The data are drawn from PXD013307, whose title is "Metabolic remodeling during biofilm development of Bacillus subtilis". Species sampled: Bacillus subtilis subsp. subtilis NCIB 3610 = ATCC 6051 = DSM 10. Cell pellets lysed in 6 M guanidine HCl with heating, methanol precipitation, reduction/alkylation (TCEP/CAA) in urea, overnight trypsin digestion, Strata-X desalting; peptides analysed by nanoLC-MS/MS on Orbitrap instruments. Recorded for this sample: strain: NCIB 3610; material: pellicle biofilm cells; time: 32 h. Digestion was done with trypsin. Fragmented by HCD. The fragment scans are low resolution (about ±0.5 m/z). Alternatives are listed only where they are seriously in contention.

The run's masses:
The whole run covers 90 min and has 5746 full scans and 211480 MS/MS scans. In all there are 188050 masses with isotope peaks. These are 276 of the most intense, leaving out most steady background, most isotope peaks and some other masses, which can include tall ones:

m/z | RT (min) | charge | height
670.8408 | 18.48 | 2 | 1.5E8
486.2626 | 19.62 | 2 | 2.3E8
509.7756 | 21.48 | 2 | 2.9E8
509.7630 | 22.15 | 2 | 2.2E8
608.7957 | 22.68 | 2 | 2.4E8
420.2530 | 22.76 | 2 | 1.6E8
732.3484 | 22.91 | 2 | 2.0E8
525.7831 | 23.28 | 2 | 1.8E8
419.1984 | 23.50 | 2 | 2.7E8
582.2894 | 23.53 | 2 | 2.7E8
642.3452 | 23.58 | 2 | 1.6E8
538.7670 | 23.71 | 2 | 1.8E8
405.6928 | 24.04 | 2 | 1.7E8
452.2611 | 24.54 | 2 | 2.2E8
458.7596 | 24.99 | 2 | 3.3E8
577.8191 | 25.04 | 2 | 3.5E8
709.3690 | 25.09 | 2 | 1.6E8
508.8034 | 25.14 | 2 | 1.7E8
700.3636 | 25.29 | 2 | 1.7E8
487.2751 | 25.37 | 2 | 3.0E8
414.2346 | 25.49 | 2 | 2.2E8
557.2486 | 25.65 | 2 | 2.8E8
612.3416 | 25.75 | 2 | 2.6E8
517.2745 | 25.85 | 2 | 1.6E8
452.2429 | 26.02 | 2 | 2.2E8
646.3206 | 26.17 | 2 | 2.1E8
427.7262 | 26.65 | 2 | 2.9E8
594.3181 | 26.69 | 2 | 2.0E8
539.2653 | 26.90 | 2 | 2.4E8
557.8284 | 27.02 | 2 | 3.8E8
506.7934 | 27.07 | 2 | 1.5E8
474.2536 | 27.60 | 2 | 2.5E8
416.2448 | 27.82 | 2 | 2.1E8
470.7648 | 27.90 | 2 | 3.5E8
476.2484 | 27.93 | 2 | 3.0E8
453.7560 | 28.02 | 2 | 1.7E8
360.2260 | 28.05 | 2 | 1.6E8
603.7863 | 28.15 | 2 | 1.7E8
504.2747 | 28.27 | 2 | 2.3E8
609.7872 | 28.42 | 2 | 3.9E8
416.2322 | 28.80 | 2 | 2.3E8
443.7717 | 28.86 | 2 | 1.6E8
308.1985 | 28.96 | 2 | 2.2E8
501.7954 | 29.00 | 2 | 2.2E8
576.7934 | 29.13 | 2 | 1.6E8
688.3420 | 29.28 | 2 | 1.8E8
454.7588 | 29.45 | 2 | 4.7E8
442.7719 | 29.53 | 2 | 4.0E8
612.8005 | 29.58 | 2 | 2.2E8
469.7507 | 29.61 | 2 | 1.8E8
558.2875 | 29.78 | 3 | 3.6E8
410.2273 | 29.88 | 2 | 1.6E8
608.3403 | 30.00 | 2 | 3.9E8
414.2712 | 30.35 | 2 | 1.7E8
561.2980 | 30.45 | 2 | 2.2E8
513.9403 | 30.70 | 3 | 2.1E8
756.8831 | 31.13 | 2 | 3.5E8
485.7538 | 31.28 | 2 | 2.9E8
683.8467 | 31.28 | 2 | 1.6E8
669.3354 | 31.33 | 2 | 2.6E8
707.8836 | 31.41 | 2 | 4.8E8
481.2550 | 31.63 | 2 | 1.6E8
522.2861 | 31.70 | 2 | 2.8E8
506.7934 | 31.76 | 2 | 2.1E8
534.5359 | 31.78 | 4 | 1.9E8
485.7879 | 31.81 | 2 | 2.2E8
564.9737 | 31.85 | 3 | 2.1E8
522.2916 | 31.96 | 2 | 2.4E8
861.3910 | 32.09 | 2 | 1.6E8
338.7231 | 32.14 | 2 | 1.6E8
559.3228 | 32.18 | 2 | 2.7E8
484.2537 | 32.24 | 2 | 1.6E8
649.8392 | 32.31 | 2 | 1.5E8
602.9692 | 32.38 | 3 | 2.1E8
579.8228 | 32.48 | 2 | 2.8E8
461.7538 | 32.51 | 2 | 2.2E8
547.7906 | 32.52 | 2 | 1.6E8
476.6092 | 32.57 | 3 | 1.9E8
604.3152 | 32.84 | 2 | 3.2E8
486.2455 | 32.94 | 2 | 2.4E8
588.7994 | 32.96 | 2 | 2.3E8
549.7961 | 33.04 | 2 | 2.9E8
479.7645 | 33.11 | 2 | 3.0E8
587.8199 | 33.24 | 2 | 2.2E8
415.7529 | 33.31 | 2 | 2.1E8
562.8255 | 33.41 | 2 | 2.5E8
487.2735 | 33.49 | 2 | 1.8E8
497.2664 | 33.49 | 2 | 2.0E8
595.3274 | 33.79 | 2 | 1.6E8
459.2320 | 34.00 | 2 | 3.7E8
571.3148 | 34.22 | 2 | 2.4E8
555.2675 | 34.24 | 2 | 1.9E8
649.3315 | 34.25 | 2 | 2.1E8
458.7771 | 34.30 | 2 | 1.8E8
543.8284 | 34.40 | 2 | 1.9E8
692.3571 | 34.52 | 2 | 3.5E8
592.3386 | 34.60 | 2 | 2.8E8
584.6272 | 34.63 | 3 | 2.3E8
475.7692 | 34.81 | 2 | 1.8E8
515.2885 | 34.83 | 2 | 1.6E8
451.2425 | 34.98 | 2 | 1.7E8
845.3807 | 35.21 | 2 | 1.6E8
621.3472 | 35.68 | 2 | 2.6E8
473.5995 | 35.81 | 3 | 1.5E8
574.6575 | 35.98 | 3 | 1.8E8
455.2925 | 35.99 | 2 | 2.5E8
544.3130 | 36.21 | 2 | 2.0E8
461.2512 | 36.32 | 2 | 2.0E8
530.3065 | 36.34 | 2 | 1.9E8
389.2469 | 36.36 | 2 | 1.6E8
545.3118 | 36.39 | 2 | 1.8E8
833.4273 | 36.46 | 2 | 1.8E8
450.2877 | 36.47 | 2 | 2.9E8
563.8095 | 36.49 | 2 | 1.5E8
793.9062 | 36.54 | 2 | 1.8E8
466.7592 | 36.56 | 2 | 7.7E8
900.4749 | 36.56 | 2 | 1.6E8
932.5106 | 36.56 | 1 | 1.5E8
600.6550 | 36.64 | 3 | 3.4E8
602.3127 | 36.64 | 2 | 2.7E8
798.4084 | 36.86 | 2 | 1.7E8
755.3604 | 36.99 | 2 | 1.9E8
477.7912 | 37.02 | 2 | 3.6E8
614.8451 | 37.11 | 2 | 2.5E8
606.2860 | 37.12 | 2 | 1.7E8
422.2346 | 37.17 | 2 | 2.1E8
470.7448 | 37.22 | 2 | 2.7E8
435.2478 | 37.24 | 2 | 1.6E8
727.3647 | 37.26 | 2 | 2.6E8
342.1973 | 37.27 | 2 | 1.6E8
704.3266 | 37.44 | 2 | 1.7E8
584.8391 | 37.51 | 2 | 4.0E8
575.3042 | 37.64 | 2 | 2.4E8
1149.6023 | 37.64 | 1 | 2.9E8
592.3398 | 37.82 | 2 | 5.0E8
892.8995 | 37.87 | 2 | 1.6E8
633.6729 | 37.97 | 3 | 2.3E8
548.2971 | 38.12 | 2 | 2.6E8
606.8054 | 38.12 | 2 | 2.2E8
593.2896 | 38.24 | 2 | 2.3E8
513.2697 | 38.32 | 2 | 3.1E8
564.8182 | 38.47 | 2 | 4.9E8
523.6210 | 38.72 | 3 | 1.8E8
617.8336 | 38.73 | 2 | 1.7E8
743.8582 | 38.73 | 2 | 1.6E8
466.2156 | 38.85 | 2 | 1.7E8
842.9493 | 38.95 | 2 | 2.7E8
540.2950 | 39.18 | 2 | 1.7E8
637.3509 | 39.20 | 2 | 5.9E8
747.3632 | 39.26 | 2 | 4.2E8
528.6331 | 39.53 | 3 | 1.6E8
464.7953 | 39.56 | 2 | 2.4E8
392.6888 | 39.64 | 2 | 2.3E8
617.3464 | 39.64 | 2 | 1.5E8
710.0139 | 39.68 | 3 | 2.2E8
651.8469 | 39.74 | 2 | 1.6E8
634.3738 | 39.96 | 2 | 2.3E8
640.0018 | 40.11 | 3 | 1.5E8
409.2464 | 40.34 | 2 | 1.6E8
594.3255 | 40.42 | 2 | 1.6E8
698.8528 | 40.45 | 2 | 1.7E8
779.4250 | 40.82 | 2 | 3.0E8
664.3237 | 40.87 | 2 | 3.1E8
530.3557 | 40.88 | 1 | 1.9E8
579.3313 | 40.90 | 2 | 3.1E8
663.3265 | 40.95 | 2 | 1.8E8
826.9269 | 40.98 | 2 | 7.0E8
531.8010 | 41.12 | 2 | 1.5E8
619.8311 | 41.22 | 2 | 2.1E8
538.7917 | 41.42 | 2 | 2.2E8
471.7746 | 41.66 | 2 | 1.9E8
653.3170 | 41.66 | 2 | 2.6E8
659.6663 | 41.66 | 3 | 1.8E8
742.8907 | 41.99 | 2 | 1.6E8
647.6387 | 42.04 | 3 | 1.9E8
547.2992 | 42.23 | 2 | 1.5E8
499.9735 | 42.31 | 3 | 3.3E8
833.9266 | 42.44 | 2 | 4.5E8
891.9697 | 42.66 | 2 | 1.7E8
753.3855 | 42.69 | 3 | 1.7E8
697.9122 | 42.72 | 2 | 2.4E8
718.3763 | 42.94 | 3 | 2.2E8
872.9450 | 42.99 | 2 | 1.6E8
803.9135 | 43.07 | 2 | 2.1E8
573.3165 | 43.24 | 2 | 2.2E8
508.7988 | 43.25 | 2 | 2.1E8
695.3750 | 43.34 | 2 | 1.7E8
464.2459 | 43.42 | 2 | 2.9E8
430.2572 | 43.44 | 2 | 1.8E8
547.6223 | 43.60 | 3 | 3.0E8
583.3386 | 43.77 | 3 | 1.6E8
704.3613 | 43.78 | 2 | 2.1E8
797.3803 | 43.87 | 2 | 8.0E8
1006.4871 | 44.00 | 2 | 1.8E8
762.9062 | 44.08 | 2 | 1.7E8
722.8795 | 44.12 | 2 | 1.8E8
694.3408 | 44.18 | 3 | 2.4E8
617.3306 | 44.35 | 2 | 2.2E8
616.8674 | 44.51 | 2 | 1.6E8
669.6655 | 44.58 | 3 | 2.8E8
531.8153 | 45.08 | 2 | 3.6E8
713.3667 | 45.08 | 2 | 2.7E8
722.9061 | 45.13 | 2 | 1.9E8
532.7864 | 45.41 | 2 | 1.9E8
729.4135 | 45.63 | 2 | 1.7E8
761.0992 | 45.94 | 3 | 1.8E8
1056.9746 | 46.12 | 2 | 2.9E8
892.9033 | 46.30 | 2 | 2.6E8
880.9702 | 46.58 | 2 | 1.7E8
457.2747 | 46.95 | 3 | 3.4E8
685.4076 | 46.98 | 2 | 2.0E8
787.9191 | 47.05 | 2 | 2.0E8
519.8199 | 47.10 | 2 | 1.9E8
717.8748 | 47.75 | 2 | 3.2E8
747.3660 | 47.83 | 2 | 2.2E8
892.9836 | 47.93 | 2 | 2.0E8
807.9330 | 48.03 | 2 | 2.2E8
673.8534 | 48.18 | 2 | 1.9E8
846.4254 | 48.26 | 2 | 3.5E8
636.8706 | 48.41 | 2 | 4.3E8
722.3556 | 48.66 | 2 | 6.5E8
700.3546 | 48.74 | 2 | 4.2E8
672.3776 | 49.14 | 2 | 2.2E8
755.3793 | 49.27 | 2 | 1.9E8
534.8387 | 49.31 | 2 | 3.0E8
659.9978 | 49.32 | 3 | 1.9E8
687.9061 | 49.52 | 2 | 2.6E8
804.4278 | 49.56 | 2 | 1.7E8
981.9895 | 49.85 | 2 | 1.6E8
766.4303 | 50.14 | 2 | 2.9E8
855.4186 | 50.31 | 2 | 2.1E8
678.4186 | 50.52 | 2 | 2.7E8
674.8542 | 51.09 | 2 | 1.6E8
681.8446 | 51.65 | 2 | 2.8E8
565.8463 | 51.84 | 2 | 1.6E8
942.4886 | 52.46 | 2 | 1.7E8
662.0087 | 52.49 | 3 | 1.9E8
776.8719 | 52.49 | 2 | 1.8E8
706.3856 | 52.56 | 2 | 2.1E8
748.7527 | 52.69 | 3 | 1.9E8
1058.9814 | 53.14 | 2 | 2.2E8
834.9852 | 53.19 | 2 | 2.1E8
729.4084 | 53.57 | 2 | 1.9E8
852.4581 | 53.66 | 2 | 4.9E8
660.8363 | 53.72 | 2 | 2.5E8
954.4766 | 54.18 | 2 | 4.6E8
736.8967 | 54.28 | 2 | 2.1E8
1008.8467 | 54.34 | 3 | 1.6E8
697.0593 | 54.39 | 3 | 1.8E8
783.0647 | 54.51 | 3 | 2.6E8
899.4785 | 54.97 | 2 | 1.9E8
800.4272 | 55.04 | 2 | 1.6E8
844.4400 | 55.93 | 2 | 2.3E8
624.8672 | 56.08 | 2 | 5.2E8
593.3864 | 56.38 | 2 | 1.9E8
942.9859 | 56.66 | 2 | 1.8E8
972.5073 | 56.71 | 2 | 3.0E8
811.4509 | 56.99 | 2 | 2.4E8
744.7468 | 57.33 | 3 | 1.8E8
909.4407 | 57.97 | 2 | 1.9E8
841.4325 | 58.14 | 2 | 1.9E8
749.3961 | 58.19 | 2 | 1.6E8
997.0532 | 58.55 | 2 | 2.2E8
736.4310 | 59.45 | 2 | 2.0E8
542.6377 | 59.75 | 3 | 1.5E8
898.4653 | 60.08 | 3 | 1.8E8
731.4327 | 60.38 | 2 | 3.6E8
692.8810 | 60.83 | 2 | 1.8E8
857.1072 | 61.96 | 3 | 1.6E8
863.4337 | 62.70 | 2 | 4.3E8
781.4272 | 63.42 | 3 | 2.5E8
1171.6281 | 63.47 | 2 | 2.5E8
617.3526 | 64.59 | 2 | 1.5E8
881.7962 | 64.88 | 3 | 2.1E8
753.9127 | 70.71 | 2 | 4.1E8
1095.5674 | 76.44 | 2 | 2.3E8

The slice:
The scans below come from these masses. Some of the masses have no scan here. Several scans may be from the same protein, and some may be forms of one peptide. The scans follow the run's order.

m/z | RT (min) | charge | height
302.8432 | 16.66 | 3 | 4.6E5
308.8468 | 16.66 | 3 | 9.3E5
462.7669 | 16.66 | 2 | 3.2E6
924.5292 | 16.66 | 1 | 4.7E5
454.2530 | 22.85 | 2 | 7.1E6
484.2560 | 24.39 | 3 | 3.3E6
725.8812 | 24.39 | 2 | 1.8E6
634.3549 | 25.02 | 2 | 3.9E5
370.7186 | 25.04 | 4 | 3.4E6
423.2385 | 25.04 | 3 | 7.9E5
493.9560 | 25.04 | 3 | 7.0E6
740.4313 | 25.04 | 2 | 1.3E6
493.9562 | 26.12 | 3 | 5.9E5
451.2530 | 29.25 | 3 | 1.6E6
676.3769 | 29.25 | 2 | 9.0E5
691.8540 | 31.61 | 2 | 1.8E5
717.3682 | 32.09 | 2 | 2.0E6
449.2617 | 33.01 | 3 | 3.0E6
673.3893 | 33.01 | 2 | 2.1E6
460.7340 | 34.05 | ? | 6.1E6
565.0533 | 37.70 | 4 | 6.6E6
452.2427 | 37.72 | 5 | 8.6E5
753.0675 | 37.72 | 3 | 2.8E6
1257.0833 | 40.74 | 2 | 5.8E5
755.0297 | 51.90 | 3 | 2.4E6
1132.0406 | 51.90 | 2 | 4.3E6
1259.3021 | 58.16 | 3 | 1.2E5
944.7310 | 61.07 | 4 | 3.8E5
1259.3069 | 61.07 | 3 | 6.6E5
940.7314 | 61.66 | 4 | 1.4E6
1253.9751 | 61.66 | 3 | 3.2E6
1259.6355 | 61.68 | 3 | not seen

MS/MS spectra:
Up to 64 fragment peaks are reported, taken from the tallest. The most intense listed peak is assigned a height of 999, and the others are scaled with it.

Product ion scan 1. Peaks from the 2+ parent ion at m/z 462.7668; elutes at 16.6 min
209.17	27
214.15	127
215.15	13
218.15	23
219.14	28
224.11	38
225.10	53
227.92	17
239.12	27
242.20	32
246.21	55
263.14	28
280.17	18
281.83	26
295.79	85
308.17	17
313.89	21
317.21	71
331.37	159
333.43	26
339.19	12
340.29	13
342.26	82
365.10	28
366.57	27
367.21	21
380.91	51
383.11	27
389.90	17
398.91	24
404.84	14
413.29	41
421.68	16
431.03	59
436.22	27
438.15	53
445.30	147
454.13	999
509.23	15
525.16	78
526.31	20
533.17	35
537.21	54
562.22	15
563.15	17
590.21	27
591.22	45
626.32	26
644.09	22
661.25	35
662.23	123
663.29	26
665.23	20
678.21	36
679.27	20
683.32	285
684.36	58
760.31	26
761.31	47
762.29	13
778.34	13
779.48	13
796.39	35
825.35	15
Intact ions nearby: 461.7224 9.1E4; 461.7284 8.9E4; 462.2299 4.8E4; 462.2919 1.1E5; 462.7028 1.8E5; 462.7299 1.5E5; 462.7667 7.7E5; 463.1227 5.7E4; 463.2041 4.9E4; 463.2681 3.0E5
Sequence: QLGTAHAVK - 99%
Protein: Bifunctional protein GlmU (glmU, P14192)
Annotation: 246.21 y(2), 317.21 y(3), 525.16 y(5), 626.32 y(6), 683.32 y(7), 342.26 y(7)++, 796.39 y(8), 242.20 b(2), 224.11 b(2)-H2O, 225.10 b(2)-NH3, 383.11 b(4)-NH3, 590.21 b(6)-H2O, 591.22 b(6)-NH3, 295.79 b(6)-H2O++, 661.25 b(7)-H2O, 662.23 b(7)-NH3, 760.31 b(8)-H2O, 761.31 b(8)-NH3, 214.15 a(2), 526.31 y(5) M+1, 663.29 b(7)-NH3 M+1, 684.36 y(7) M+1, 762.29 b(8)-NH3 M+1

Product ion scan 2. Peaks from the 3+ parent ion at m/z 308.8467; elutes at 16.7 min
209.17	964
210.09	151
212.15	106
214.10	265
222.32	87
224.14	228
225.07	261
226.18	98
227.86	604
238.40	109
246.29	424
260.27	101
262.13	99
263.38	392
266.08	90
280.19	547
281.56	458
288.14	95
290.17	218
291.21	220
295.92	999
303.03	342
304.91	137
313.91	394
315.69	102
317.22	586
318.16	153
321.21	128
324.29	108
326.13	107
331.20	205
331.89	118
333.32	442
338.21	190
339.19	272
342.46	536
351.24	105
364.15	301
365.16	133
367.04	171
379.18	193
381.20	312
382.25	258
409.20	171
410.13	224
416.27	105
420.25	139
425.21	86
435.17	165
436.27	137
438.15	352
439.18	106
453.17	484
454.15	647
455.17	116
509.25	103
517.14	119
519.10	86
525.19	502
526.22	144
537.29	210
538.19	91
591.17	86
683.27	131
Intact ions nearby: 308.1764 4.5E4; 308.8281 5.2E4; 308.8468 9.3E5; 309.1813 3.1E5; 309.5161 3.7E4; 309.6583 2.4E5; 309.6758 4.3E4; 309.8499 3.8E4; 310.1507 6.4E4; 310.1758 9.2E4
The same neutral mass as scan 1, in a different charge state and at about the same time. Recurring here: that scan's y(2), y(3), y(5), y(7) and y(7)++.
Sequence: QLGTAHAVK - 99%
Protein: Bifunctional protein GlmU (glmU, P14192)
Annotation: 246.29 y(2), 317.22 y(3), 454.15 y(4), 227.86 y(4)++, 525.19 y(5), 263.38 y(5)++, 313.91 y(6)++, 683.27 y(7), 342.46 y(7)++, 214.10 a(2), 304.91 b(6)++ or y(6)-H2O++, 303.03 parent-H2O+++, 455.17 y(4) M+1, 526.22 y(5) M+1

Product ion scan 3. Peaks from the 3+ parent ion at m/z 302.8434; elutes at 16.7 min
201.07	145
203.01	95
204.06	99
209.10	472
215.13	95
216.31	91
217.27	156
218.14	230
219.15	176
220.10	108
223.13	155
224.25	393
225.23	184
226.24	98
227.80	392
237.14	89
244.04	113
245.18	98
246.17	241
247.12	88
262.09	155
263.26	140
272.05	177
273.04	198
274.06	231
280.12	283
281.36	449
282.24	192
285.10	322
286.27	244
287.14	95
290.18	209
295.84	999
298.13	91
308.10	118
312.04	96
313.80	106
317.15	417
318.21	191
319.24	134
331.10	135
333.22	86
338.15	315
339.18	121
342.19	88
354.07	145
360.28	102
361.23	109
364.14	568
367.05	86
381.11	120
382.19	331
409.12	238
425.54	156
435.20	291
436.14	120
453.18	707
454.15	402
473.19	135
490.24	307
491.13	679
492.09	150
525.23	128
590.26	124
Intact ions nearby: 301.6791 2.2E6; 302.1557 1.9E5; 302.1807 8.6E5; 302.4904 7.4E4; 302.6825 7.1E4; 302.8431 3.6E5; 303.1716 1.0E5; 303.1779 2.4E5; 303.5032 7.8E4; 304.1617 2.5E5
Sequence: no confident match

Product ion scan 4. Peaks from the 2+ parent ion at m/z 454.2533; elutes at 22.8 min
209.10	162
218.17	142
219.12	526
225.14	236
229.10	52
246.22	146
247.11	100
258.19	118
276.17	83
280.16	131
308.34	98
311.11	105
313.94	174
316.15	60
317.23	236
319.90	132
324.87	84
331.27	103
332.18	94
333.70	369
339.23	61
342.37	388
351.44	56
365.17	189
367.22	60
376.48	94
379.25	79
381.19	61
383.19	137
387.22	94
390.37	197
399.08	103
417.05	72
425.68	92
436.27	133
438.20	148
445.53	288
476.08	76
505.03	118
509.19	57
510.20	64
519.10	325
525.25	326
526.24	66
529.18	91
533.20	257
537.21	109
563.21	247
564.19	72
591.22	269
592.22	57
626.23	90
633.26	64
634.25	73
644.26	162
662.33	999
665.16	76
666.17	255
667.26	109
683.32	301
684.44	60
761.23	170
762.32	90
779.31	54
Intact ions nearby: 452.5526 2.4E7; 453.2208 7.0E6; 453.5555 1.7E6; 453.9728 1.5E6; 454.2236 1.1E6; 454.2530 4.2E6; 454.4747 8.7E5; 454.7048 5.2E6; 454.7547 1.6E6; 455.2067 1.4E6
Relative to scan 2, this peptide measures about 17.03 Da lighter. The peaks in common include scan 2's y(2), y(3), y(5), y(7) and y(7)++.
Sequence: (pyro)-QLGTAHAVK - 99%
Protein: Bifunctional protein GlmU (glmU, P14192)
Annotation: 246.22 y(2), 317.23 y(3), 525.25 y(5), 626.23 y(6), 683.32 y(7), 342.37 y(7)++, 225.14 b(2), 383.19 b(4), 591.22 b(6), 662.33 b(7), 229.10 y(2)-NH3, 365.17 b(4)-H2O, 644.26 b(7)-H2O, 436.27 b(5)-H2O or y(4)-H2O, 445.53 parent-H2O++, 526.24 y(5) M+1, 592.22 b(6) M+1, 684.44 y(7) M+1

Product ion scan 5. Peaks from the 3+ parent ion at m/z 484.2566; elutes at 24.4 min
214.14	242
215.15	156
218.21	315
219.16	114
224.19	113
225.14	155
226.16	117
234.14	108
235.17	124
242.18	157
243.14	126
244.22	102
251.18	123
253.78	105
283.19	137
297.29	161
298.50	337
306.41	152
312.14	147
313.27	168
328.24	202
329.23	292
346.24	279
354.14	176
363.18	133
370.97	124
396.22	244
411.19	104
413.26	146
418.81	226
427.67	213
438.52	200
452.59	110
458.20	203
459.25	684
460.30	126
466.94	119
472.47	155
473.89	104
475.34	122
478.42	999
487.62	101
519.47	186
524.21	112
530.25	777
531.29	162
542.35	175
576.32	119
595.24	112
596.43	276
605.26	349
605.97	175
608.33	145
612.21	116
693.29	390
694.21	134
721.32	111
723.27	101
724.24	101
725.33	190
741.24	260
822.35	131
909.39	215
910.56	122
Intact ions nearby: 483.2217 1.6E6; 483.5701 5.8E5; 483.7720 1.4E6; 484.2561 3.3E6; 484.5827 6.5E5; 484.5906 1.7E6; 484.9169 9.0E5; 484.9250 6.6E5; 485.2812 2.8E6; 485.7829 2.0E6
Sequence: QLGDKSEYALQAK - 99%
Protein: a variant or close relative of Bifunctional protein GlmU (glmU, P14192)
Annotation: 218.21 y(2), 346.24 y(3), 459.25 y(4), 530.25 y(5), 693.29 y(6), 822.35 y(7), 909.39 y(8), 519.47 y(9)++, 605.26 y(11)++, 242.18 b(2), 542.35 b(5), 524.21 b(5)-H2O, 214.14 a(2), 478.42 parent-H2O+++, 460.30 y(4) M+1, 531.29 y(5) M+1, 694.21 y(6) M+1, 910.56 y(8) M+1

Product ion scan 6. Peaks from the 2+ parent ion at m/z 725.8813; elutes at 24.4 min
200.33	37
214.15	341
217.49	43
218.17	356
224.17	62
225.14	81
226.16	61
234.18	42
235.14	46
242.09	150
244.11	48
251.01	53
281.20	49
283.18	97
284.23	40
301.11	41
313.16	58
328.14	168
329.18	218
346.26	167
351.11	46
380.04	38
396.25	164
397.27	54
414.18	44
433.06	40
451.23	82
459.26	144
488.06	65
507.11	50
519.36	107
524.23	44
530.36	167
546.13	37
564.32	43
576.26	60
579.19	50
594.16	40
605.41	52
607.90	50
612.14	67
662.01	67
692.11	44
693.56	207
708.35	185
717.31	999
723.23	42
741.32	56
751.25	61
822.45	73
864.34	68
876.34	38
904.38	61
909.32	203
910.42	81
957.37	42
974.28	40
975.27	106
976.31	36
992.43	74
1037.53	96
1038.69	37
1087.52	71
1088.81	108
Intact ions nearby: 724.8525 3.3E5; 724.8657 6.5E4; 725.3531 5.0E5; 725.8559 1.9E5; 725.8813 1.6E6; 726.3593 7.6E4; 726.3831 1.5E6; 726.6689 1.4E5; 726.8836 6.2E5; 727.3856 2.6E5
The same neutral mass as scan 5, in a different charge state and at about the same time. Recurring here: scan 5's y(3), y(4), y(5), y(6), y(7), y(8), y(9)++ and y(11)++.
Sequence: QLGDKSEYALQAK - 99%
Protein: a variant or close relative of Bifunctional protein GlmU (glmU, P14192)
Annotation: 218.17 y(2), 346.26 y(3), 459.26 y(4), 530.36 y(5), 693.56 y(6), 822.45 y(7), 909.32 y(8), 1037.53 y(9), 519.36 y(9)++, 605.41 y(11)++, 242.09 b(2), 414.18 b(4), 992.43 b(9), 328.14 y(3)-H2O, 329.18 y(3)-NH3, 224.17 b(2)-H2O, 225.14 b(2)-NH3, 281.20 b(3)-H2O, 396.25 b(4)-H2O, 524.23 b(5)-H2O, 741.32 b(7)-NH3, 904.38 b(8)-NH3, 1087.52 b(10)-H2O, 214.15 a(2), 910.42 y(8) M+1, 1038.69 y(9) M+1

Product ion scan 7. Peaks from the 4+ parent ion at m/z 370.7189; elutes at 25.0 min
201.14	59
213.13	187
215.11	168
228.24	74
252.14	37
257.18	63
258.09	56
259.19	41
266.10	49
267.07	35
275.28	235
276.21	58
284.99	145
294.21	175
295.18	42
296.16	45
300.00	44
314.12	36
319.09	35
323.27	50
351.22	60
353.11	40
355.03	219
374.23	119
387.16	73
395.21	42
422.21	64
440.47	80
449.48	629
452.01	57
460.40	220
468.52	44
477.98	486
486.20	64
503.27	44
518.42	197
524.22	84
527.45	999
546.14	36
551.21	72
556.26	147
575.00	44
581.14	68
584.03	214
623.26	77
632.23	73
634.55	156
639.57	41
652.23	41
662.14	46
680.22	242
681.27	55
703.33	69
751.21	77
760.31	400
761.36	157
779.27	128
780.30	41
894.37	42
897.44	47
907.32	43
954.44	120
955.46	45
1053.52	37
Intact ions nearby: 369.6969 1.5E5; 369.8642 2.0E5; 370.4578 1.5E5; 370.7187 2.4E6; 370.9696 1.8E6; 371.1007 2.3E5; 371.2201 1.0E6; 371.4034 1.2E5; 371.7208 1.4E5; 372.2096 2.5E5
Sequence: LVTIVGHGAEEVKK - 99%
Protein: Bifunctional protein GlmU (glmU, P14192)
Annotation: 275.28 y(2), 374.23 y(3), 503.27 y(4), 252.14 y(4)++, 632.23 y(5), 703.33 y(6), 760.31 y(7), 897.44 y(8), 449.48 y(8)++, 954.44 y(9), 477.98 y(9)++, 1053.52 y(10), 527.45 y(10)++, 584.03 y(11)++, 634.55 y(12)++, 213.13 b(2), 314.12 b(3), 257.18 y(2)-H2O, 518.42 y(10)-H2O++, 296.16 b(3)-H2O, 761.36 y(7) M+1, 955.46 y(9) M+1

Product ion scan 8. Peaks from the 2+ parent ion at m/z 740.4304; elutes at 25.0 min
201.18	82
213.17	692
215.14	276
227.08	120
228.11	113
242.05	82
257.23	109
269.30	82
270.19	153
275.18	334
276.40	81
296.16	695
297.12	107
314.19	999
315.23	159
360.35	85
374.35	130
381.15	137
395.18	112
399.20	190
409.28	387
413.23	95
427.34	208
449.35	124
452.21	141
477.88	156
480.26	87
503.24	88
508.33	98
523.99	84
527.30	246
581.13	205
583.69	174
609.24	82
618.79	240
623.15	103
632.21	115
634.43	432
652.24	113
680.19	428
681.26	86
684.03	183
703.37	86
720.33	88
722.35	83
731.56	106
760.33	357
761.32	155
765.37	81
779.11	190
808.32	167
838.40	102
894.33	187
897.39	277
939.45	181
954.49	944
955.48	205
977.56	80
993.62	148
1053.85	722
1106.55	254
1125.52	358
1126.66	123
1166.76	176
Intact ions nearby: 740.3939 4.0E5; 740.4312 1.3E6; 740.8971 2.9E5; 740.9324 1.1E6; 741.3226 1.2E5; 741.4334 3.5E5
Same neutral mass as scan 7, in a different charge state and at about the same time. Recurring here: scan 7's y(6), y(7), y(8), y(8)++, y(9), y(9)++, y(10)++ and y(12)++.
Sequence: LVTIVGHGAEEVKK - 99%
Protein: Bifunctional protein GlmU (glmU, P14192)
Annotation: 275.18 y(2), 374.35 y(3), 503.24 y(4), 632.21 y(5), 703.37 y(6), 760.33 y(7), 897.39 y(8), 449.35 y(8)++, 954.49 y(9), 477.88 y(9)++, 527.30 y(10)++, 1166.76 y(11), 634.43 y(12)++, 684.03 y(13)++, 213.17 b(2), 314.19 b(3), 427.34 b(4), 720.33 b(7), 977.56 b(10), 1106.55 b(11), 257.23 y(2)-H2O, 296.16 b(3)-H2O, 409.28 b(4)-H2O, 508.33 b(5)-H2O, 399.20 a(4), 731.56 parent-H2O++, 761.32 y(7) M+1, 955.48 y(9) M+1

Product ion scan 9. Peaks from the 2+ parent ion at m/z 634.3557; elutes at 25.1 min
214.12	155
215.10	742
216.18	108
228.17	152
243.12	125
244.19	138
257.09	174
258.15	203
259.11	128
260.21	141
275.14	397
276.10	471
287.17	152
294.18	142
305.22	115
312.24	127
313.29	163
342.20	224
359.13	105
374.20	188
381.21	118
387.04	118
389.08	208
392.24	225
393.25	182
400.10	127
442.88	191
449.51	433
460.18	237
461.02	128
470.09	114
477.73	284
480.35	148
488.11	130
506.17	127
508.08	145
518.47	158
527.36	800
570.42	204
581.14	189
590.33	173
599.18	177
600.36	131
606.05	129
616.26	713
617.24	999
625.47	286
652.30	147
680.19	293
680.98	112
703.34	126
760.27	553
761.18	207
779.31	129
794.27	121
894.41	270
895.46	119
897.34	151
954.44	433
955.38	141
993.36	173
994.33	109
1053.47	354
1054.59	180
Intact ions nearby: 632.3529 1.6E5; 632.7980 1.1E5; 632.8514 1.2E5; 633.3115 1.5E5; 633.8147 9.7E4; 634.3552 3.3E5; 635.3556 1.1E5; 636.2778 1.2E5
Compared with scan 8, the neutral mass is about 212.15 Da lighter. The two peak together, so the shorter may have broken off the longer in the ion source. The peaks in common include that scan's y(3), y(6), y(7), y(8), y(8)++, y(9), y(9)++ and y(10)++. Moved by the same mass: that scan's b(4) to 215.10 (b(2) here), b(7) to 508.08 (b(5) here), b(11) to 894.41 (b(9) here).
Sequence: TIVGHGAEEVKK - 99%
Protein: Bifunctional protein GlmU (glmU, P14192)
Annotation: 275.14 y(2), 374.20 y(3), 703.34 y(6), 760.27 y(7), 897.34 y(8), 449.51 y(8)++, 954.44 y(9), 477.73 y(9)++, 1053.47 y(10), 527.36 y(10)++, 215.10 b(2), 508.08 b(5), 894.41 b(9), 993.36 b(10), 257.09 y(2)-H2O, 258.15 y(2)-NH3, 625.47 parent-H2O++, 761.18 y(7) M+1, 895.46 b(9) M+1, 955.38 y(9) M+1, 994.33 b(10) M+1, 1054.59 y(10) M+1

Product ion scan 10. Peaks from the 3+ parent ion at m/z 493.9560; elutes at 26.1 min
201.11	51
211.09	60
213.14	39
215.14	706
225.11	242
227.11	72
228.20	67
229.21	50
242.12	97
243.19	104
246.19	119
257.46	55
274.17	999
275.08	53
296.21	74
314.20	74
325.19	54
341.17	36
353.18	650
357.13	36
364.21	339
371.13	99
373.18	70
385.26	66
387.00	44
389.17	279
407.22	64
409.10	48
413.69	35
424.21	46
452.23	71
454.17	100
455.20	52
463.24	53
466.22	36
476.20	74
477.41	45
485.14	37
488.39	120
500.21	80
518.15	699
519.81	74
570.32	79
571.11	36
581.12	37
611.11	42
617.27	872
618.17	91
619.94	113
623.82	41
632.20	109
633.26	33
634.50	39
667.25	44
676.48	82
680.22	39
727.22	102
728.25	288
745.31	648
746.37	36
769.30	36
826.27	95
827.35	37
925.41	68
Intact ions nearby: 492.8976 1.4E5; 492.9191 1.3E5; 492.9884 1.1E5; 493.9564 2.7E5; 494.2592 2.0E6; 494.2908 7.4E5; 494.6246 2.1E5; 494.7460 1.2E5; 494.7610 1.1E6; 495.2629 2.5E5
Sequence: KLVTIVGHGAEEVK - 99%
Protein: Bifunctional protein GlmU (glmU, P14192)
Annotation: 246.19 y(2), 632.20 y(6), 769.30 y(7), 385.26 y(7)++, 826.27 y(8), 925.41 y(9), 463.24 y(9)++, 519.81 y(10)++, 570.32 y(11)++, 619.94 y(12)++, 676.48 y(13)++, 242.12 b(2), 341.17 b(3), 357.13 y(3)-H2O, 454.17 y(9)-H2O++, 225.11 b(2)-NH3, 424.21 b(4)-H2O, 633.26 y(6) M+1, 827.35 y(8) M+1

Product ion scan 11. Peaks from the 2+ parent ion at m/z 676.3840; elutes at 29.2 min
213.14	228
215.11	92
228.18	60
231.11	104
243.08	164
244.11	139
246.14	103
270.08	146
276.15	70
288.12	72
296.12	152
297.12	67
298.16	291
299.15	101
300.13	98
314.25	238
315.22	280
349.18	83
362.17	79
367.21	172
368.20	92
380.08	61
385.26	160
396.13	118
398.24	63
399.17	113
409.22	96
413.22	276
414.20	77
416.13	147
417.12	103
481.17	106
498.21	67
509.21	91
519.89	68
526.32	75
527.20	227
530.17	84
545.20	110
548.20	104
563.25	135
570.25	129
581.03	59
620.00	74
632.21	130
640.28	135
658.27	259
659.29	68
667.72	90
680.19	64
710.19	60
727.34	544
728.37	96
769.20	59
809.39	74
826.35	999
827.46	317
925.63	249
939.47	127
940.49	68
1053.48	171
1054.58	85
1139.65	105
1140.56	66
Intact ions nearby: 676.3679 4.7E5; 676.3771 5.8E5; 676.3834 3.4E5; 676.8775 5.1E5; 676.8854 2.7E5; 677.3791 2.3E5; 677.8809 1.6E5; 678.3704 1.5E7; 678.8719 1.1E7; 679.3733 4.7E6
Relative to scan 10, the neutral mass is about 128.09 Da lighter. Recurring here: that scan's y(6), y(7), y(7)++, y(8), y(9), y(10)++, y(11)++ and y(12)++. Moved by the same mass: scan 10's b(3) to 213.14 (b(2) here).
Sequence: LVTIVGHGAEEVK - 99%
Protein: Bifunctional protein GlmU (glmU, P14192)
Annotation: 246.14 y(2), 632.21 y(6), 769.20 y(7), 385.26 y(7)++, 826.35 y(8), 925.63 y(9), 519.89 y(10)++, 1139.65 y(11), 570.25 y(11)++, 620.00 y(12)++, 213.14 b(2), 314.25 b(3), 526.32 b(5), 228.18 y(2)-H2O, 809.39 y(8)-NH3, 296.12 b(3)-H2O, 409.22 b(4)-H2O, 399.17 a(4), 498.21 a(5), 827.46 y(8) M+1, 1140.56 y(11) M+1

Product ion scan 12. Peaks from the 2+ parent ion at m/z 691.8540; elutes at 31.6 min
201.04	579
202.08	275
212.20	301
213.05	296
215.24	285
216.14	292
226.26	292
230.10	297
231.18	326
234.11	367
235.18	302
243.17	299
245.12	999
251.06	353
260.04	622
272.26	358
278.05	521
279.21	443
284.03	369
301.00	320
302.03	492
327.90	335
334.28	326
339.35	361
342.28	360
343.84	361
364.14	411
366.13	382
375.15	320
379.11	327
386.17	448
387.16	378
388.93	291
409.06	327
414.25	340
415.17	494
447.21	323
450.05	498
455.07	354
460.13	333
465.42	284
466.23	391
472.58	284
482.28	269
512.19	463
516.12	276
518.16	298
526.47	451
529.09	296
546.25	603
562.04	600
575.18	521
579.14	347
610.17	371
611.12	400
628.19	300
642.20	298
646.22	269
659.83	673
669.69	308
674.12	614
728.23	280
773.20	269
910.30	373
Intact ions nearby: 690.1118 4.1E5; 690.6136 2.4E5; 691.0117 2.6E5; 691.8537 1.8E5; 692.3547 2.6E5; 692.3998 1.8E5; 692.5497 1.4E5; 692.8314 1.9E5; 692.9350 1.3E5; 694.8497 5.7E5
Sequence: PM(ox)VEHVVDEALK - 99%
Protein: Bifunctional protein GlmU (glmU, P14192)
Annotation: 260.04 y(2), 460.13 y(4), 575.18 y(5), 674.12 y(6), 773.20 y(7), 910.30 y(8), 245.12 b(2), 610.17 b(5), 243.17 y(2)-NH3

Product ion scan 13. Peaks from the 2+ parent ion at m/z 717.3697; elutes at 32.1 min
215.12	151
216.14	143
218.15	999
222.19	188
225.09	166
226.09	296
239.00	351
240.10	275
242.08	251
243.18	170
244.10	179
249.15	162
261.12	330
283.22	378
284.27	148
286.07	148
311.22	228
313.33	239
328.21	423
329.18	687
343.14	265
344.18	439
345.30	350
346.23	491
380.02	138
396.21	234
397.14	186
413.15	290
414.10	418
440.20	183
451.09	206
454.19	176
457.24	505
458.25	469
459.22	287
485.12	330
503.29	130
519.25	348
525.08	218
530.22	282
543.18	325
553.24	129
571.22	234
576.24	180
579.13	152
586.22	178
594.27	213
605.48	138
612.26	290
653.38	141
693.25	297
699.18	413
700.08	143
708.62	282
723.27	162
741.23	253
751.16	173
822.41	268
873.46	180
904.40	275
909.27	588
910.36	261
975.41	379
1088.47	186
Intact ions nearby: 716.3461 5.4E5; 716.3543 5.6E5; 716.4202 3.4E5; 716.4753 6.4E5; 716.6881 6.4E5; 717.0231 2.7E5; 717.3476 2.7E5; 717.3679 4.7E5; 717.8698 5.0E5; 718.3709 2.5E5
Compared with scan 5, this peptide measures about 17.02 Da lighter. Shared peaks include scan 5's y(2), y(3), y(5), y(6), y(7), y(8), y(9)++ and y(11)++. Moved by the same mass: that scan's b(2) to 225.09, b(5) to 525.08.
Sequence: (pyro)-QLGDKSEYALQAK - 99%
Protein: a variant or close relative of Bifunctional protein GlmU (glmU, P14192)
Annotation: 218.15 y(2), 346.23 y(3), 530.22 y(5), 693.25 y(6), 822.41 y(7), 909.27 y(8), 519.25 y(9)++, 605.48 y(11)++, 225.09 b(2), 525.08 b(5), 612.26 b(6), 741.23 b(7), 904.40 b(8), 975.41 b(9), 1088.47 b(10), 328.21 y(3)-H2O, 380.02 b(4)-NH3, 594.27 b(6)-H2O, 723.27 b(7)-H2O, 708.62 parent-H2O++, 910.36 y(8) M+1

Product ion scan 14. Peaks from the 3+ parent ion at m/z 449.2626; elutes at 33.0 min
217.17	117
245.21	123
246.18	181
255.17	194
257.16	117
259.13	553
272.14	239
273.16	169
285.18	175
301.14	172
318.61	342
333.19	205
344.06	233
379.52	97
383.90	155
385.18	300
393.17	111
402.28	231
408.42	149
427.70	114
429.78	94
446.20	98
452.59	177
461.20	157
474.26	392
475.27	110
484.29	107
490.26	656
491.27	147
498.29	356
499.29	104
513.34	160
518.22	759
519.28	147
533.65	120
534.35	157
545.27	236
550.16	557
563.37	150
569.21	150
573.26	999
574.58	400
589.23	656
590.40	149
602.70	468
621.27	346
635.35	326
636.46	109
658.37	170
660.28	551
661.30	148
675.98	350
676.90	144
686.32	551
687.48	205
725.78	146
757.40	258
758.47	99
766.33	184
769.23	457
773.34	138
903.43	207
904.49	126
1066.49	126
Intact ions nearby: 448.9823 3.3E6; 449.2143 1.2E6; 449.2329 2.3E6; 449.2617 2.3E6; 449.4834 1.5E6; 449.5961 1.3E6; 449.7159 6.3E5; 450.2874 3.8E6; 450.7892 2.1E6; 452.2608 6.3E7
Sequence: RFAVVLAAGQGTR - 99%
Protein: Bifunctional protein GlmU (glmU, P14192)
Annotation: 333.19 y(3), 461.20 y(4), 518.22 y(5), 589.23 y(6), 660.28 y(7), 773.34 y(8), 474.26 b(4), 573.26 b(5), 686.32 b(6), 757.40 b(7), 379.52 b(7)++, 498.29 b(10)-H2O++, 446.20 a(4), 545.27 a(5), 475.27 b(4) M+1, 519.28 y(5) M+1, 590.40 y(6) M+1, 661.30 y(7) M+1, 687.48 b(6) M+1, 758.47 b(7) M+1

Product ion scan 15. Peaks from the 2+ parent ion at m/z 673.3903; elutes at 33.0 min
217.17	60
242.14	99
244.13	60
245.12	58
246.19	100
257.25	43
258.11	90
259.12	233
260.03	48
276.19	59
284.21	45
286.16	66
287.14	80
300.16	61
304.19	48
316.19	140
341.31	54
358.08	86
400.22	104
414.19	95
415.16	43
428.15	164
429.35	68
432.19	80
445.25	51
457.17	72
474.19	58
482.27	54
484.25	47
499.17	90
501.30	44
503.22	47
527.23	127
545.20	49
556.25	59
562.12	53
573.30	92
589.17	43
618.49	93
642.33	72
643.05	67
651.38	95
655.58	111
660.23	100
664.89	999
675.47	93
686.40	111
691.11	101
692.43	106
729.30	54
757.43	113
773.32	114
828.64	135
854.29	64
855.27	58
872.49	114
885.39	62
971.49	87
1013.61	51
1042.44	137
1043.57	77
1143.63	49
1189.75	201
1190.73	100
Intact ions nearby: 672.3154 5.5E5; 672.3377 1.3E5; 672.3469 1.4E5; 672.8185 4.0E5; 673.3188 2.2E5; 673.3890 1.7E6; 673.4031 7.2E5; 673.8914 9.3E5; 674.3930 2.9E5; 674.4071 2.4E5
The same neutral mass as scan 14, at another charge and at about the same time. The peaks in common include that scan's b(4), b(5), b(6), b(7), y(6), y(7) and y(8).
Sequence: RFAVVLAAGQGTR - 99%
Protein: Bifunctional protein GlmU (glmU, P14192)
Annotation: 589.17 y(6), 660.23 y(7), 773.32 y(8), 872.49 y(9), 971.49 y(10), 1042.44 y(11), 1189.75 y(12), 304.19 b(2), 474.19 b(4), 573.30 b(5), 686.40 b(6), 757.43 b(7), 828.64 b(8), 885.39 b(9), 1013.61 b(10), 258.11 y(2)-H2O, 259.12 y(2)-NH3, 316.19 y(3)-NH3, 501.30 y(5)-NH3, 642.33 y(7)-H2O, 286.16 b(2)-H2O, 287.14 b(2)-NH3, 358.08 b(3)-NH3, 457.17 b(4)-NH3, 556.25 b(5)-NH3, 545.20 a(5), 1143.63 a(12), 1043.57 y(11) M+1, 1190.73 y(12) M+1

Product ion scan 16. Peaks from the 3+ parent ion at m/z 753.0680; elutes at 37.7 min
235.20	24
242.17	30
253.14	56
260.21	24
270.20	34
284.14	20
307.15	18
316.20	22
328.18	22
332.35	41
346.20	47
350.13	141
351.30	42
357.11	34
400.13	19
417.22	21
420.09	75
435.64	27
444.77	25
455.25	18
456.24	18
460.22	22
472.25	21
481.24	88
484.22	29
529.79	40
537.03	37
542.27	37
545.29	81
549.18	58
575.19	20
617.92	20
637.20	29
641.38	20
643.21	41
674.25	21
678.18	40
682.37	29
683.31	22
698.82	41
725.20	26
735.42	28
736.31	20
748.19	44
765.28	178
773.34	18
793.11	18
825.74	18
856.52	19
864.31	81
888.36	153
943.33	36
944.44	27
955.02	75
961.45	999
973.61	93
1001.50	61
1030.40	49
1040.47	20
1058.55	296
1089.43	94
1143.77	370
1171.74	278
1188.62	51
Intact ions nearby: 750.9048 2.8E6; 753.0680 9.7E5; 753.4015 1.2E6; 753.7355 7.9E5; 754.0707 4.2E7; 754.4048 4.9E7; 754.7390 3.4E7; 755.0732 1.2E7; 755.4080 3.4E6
Sequence: VLHPVC(cam)GKPMVEHVVDEALK - 90%
Protein: Bifunctional protein GlmU (glmU, P14192)
Annotation: 260.21 y(2), 460.22 y(4), 748.19 y(13)++, 350.13 b(3), 242.17 y(2)-H2O, 351.30 b(3) M+1

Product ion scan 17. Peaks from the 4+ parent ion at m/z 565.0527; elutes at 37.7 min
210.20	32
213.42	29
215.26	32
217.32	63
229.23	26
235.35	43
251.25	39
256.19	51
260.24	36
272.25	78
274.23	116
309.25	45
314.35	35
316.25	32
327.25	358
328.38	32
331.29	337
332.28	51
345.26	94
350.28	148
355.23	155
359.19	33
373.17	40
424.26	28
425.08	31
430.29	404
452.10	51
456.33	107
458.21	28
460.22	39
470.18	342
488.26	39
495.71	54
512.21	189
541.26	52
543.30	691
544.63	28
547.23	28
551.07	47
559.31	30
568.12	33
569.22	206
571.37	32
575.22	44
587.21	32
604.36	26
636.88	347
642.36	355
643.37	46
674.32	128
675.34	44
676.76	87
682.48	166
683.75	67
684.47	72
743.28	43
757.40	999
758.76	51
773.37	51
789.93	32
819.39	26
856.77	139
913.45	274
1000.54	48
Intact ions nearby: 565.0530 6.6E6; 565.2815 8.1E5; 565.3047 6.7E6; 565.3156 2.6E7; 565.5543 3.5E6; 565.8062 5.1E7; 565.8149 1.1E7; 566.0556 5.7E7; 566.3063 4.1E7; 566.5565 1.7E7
Same neutral mass as scan 16, at another charge and at about the same time. The peaks in common include scan 16's b(3), y(2) and y(4).
Sequence: VLHPVC(cam)GKPMVEHVVDEALK - 99%
Protein: Bifunctional protein GlmU (glmU, P14192)
Annotation: 260.24 y(2), 331.29 y(3), 460.22 y(4), 575.22 y(5), 674.32 y(6), 773.37 y(7), 856.77 y(15)++, 636.88 y(17)+++, 682.48 y(18)+++, 350.28 b(3), 676.76 y(18)-H2O+++ or y(18)-NH3+++, 675.34 y(6) M+1

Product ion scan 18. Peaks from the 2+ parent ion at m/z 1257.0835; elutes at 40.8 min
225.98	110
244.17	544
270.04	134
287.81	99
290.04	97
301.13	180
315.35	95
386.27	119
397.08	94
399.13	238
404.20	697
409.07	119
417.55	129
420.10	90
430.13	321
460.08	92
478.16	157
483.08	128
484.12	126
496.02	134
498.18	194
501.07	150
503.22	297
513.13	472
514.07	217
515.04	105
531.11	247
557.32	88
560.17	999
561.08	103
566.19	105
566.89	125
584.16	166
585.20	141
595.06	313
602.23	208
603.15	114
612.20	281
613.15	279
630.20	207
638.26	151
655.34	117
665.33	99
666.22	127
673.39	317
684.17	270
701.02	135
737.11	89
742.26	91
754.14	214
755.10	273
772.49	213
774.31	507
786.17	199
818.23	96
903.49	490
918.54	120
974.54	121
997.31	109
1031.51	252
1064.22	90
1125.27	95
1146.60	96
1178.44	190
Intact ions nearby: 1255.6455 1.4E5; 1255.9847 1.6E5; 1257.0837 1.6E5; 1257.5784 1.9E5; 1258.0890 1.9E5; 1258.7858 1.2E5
Sequence: NEGETVAAYQTGNFQETLGVNDR - 99%
Protein: Bifunctional protein GlmU (glmU, P14192)
Annotation: 290.04 y(2), 404.20 y(3), 503.22 y(4), 560.17 y(5), 673.39 y(6), 774.31 y(7), 903.49 y(8), 1031.51 y(9), 1178.44 y(10), 244.17 b(2), 301.13 b(3), 430.13 b(4), 531.11 b(5), 630.20 b(6), 772.49 b(8), 655.34 y(6)-H2O, 225.98 b(2)-H2O, 513.13 b(5)-H2O, 612.20 b(6)-H2O, 684.17 b(7)-NH3, 602.23 a(6), 561.08 y(5) M+1

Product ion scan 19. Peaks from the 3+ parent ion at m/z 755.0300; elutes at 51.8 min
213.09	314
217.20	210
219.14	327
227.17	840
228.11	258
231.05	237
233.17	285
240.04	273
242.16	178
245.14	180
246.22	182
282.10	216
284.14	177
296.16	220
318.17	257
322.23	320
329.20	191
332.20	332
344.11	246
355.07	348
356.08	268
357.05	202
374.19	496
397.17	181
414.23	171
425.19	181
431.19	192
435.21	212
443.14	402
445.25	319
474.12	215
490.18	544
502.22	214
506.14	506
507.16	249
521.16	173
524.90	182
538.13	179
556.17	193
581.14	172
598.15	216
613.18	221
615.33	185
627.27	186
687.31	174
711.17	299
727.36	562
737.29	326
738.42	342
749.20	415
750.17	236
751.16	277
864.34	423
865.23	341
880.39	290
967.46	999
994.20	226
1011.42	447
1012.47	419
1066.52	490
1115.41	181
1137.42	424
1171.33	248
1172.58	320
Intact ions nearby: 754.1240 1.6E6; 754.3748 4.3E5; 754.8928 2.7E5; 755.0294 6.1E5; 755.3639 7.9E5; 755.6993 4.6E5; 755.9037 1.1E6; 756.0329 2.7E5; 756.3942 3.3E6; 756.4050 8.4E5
Sequence: LVTEINTGTYC(cam)FDNEALFR - 99%
Protein: Bifunctional protein GlmU (glmU, P14192)
Annotation: 322.23 y(2), 435.21 y(3), 506.14 y(4), 318.17 y(5)++, 864.34 y(7), 1011.42 y(8), 1171.33 y(9), 213.09 b(2), 443.14 b(4), 556.17 b(5), 627.27 b(11)++, 296.16 b(3)-H2O, 425.19 b(4)-H2O

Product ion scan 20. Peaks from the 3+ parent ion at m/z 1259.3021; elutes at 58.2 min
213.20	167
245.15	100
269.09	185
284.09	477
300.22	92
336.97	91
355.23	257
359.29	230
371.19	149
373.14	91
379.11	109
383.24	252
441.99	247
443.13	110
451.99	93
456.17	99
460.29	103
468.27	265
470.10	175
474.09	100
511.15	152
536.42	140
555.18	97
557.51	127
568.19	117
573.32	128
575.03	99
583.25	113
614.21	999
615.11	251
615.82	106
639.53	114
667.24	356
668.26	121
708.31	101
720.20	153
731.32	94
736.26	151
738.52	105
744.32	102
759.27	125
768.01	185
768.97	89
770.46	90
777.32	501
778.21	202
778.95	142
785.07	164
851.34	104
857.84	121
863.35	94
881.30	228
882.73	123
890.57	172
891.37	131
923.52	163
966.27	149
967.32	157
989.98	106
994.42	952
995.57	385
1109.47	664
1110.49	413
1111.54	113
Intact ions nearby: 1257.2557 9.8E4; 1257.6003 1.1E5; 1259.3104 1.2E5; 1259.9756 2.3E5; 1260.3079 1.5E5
Sequence: HMQNGVTLIDPM(ox)NTYISPDAVIGSDTVIYPGTVIK - 90%
Protein: Bifunctional protein GlmU (glmU, P14192)
Annotation: 359.29 y(3), 460.29 y(4), 614.21 y(6), 777.32 y(7), 890.57 y(8), 269.09 b(2), 511.15 b(4), 568.19 b(5), 667.24 b(6), 881.30 b(8), 994.42 b(9), 1109.47 b(10), 555.18 b(10)++, 785.07 b(14)++, 379.11 b(3)-H2O, 863.35 b(8)-H2O, 615.11 y(6) M+1, 668.26 b(6) M+1, 778.21 y(7) M+1, 995.57 b(9) M+1, 1110.49 b(10) M+1

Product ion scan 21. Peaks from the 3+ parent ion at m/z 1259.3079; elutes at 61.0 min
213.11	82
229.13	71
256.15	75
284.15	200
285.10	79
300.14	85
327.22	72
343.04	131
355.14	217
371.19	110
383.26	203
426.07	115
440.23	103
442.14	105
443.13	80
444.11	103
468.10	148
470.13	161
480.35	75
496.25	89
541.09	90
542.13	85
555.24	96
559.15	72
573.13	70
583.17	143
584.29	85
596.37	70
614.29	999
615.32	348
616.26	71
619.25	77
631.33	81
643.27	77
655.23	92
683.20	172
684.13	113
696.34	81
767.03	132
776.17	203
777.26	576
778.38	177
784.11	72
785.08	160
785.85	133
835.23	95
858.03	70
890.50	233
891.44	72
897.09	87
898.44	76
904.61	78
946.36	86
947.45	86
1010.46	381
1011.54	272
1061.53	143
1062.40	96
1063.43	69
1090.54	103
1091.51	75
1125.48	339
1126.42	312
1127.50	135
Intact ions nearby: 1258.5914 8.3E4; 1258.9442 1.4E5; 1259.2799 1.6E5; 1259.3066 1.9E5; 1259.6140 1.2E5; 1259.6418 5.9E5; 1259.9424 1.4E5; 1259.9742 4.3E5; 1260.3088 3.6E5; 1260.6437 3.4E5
The same precursor as scan 20, but 3 min later. A modification may sit on another residue here, which would move the fragments between the two sites. Shared peaks include that scan's b(14)++, y(6), y(7) and y(8).
Sequence: HM(ox)QNGVTLIDPMNTYISPDAVIGSDTVIYPGTVIK - 90%
Protein: Bifunctional protein GlmU (glmU, P14192)
Annotation: 614.29 y(6), 777.26 y(7), 890.50 y(8), 1090.54 y(10), 683.20 b(6), 1010.46 b(9), 1125.48 b(10), 785.08 b(14)++, 596.37 y(6)-H2O, 655.23 a(6), 615.32 y(6) M+1, 778.38 y(7) M+1, 891.44 y(8) M+1, 1011.54 b(9) M+1, 1091.51 y(10) M+1

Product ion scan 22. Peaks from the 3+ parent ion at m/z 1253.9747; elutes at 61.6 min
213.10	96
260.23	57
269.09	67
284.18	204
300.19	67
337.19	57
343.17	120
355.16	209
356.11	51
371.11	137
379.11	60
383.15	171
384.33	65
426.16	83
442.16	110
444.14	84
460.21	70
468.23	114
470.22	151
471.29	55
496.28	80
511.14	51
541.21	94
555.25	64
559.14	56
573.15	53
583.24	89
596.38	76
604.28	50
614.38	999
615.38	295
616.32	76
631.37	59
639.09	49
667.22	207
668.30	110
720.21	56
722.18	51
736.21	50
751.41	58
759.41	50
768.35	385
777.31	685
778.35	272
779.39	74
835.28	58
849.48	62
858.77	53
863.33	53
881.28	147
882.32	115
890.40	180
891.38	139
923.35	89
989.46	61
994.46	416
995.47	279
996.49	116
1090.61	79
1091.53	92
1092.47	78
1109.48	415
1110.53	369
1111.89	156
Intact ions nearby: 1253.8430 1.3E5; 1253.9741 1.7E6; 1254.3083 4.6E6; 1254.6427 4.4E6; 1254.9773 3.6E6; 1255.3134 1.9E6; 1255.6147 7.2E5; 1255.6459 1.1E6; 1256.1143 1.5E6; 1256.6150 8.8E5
Compared with scan 20, this peptide measures about 15.98 Da lighter. Recurring here: that scan's b(8), b(9), b(10), b(10)++, y(4), y(6), y(7) and y(8).
Sequence: HMQNGVTLIDPMNTYISPDAVIGSDTVIYPGTVIK - 99%
Protein: Bifunctional protein GlmU (glmU, P14192)
Annotation: 260.23 y(2), 460.21 y(4), 614.38 y(6), 777.31 y(7), 890.40 y(8), 989.46 y(9), 1090.61 y(10), 923.35 y(18)++, 269.09 b(2), 511.14 b(4), 667.22 b(6), 768.35 b(7), 881.28 b(8), 994.46 b(9), 1109.48 b(10), 555.25 b(10)++, 442.16 y(4)-H2O, 596.38 y(6)-H2O, 759.41 y(7)-H2O, 379.11 b(3)-H2O, 863.33 b(8)-H2O, 615.38 y(6) M+1, 668.30 b(6) M+1, 778.35 y(7) M+1, 995.47 b(9) M+1, 1110.53 b(10) M+1

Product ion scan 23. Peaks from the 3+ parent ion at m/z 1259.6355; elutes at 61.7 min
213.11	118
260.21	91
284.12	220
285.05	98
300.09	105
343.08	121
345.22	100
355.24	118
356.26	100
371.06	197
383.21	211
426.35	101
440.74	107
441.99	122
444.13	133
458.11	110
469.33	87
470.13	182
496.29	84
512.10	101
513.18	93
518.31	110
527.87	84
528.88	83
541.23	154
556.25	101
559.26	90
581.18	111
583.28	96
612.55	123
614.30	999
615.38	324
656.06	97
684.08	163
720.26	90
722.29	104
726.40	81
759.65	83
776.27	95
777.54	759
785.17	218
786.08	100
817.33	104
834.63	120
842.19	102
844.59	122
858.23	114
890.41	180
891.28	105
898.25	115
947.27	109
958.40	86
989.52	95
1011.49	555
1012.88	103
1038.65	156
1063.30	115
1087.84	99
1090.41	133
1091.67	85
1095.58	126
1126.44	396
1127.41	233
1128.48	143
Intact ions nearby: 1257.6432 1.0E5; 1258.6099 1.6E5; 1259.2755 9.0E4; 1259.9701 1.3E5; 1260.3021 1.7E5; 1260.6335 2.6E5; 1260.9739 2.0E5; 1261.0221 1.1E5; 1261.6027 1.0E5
Compared with scan 21, this peptide measures about 0.98 Da heavier. Shared peaks include scan 21's y(6), y(7), y(8) and y(10).
Sequence: HM(ox)QN(deam)GVTLIDPMNTYISPDAVIGSDTVIYPGTVIK - 85%; else HM(ox)Q(deam)NGVTLIDPMNTYISPDAVIGSDTVIYPGTVIK - 5%
Protein: Bifunctional protein GlmU (glmU, P14192)
Annotation, taking the likeliest candidate: 260.21 y(2), 614.30 y(6), 777.54 y(7), 890.41 y(8), 989.52 y(9), 1090.41 y(10), 684.08 b(6), 785.17 b(7), 898.25 b(8), 1011.49 b(9), 1126.44 b(10), 615.38 y(6) M+1, 786.08 b(7) M+1, 891.28 y(8) M+1, 1127.41 b(10) M+1

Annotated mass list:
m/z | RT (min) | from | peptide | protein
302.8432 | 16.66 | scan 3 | no label | -
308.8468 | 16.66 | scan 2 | QLGTAHAVK | glmU
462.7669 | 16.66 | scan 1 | QLGTAHAVK | glmU
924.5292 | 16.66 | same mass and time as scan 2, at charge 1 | QLGTAHAVK | glmU
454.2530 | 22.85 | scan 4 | (pyro)-QLGTAHAVK | glmU
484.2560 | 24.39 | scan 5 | QLGDKSEYALQAK | a variant or close relative of glmU
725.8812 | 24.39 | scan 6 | QLGDKSEYALQAK | a variant or close relative of glmU
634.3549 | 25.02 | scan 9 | TIVGHGAEEVKK | glmU
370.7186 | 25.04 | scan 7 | LVTIVGHGAEEVKK | glmU
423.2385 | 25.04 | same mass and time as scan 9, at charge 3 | TIVGHGAEEVKK | glmU
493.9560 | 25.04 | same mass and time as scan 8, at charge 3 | LVTIVGHGAEEVKK | glmU
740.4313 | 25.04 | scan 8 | LVTIVGHGAEEVKK | glmU
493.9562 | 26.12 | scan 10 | KLVTIVGHGAEEVK | glmU
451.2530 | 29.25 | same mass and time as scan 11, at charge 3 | LVTIVGHGAEEVK | glmU
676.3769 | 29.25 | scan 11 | LVTIVGHGAEEVK | glmU
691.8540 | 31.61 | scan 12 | PM(ox)VEHVVDEALK | glmU
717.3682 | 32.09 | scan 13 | (pyro)-QLGDKSEYALQAK | a variant or close relative of glmU
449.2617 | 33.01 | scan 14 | RFAVVLAAGQGTR | glmU
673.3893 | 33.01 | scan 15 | RFAVVLAAGQGTR | glmU
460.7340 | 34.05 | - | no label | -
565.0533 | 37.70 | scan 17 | VLHPVC(cam)GKPMVEHVVDEALK | glmU
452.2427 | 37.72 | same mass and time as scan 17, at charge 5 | VLHPVC(cam)GKPMVEHVVDEALK | glmU
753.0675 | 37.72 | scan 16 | VLHPVC(cam)GKPMVEHVVDEALK | glmU
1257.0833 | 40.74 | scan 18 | NEGETVAAYQTGNFQETLGVNDR | glmU
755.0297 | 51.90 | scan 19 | LVTEINTGTYC(cam)FDNEALFR | glmU
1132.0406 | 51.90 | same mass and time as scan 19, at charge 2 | LVTEINTGTYC(cam)FDNEALFR | glmU
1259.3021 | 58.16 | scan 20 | HMQNGVTLIDPM(ox)NTYISPDAVIGSDTVIYPGTVIK | glmU
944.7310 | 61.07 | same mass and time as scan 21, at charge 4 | HM(ox)QNGVTLIDPMNTYISPDAVIGSDTVIYPGTVIK | glmU
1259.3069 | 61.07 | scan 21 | HM(ox)QNGVTLIDPMNTYISPDAVIGSDTVIYPGTVIK | glmU
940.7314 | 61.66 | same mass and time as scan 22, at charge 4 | HMQNGVTLIDPMNTYISPDAVIGSDTVIYPGTVIK | glmU
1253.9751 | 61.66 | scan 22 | HMQNGVTLIDPMNTYISPDAVIGSDTVIYPGTVIK | glmU
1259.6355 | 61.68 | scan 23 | HM(ox)QN(deam)GVTLIDPMNTYISPDAVIGSDTVIYPGTVIK (site uncertain) | glmU

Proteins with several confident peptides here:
- Scans 1, 2, 4, 5, 6, 7, 8, 9, 10, 11, 12, 13, 14, 15, 16, 17, 18, 19, 20, 21, 22 and 23: 12 peptides of Bifunctional protein GlmU (glmU, P14192) or of its close relatives.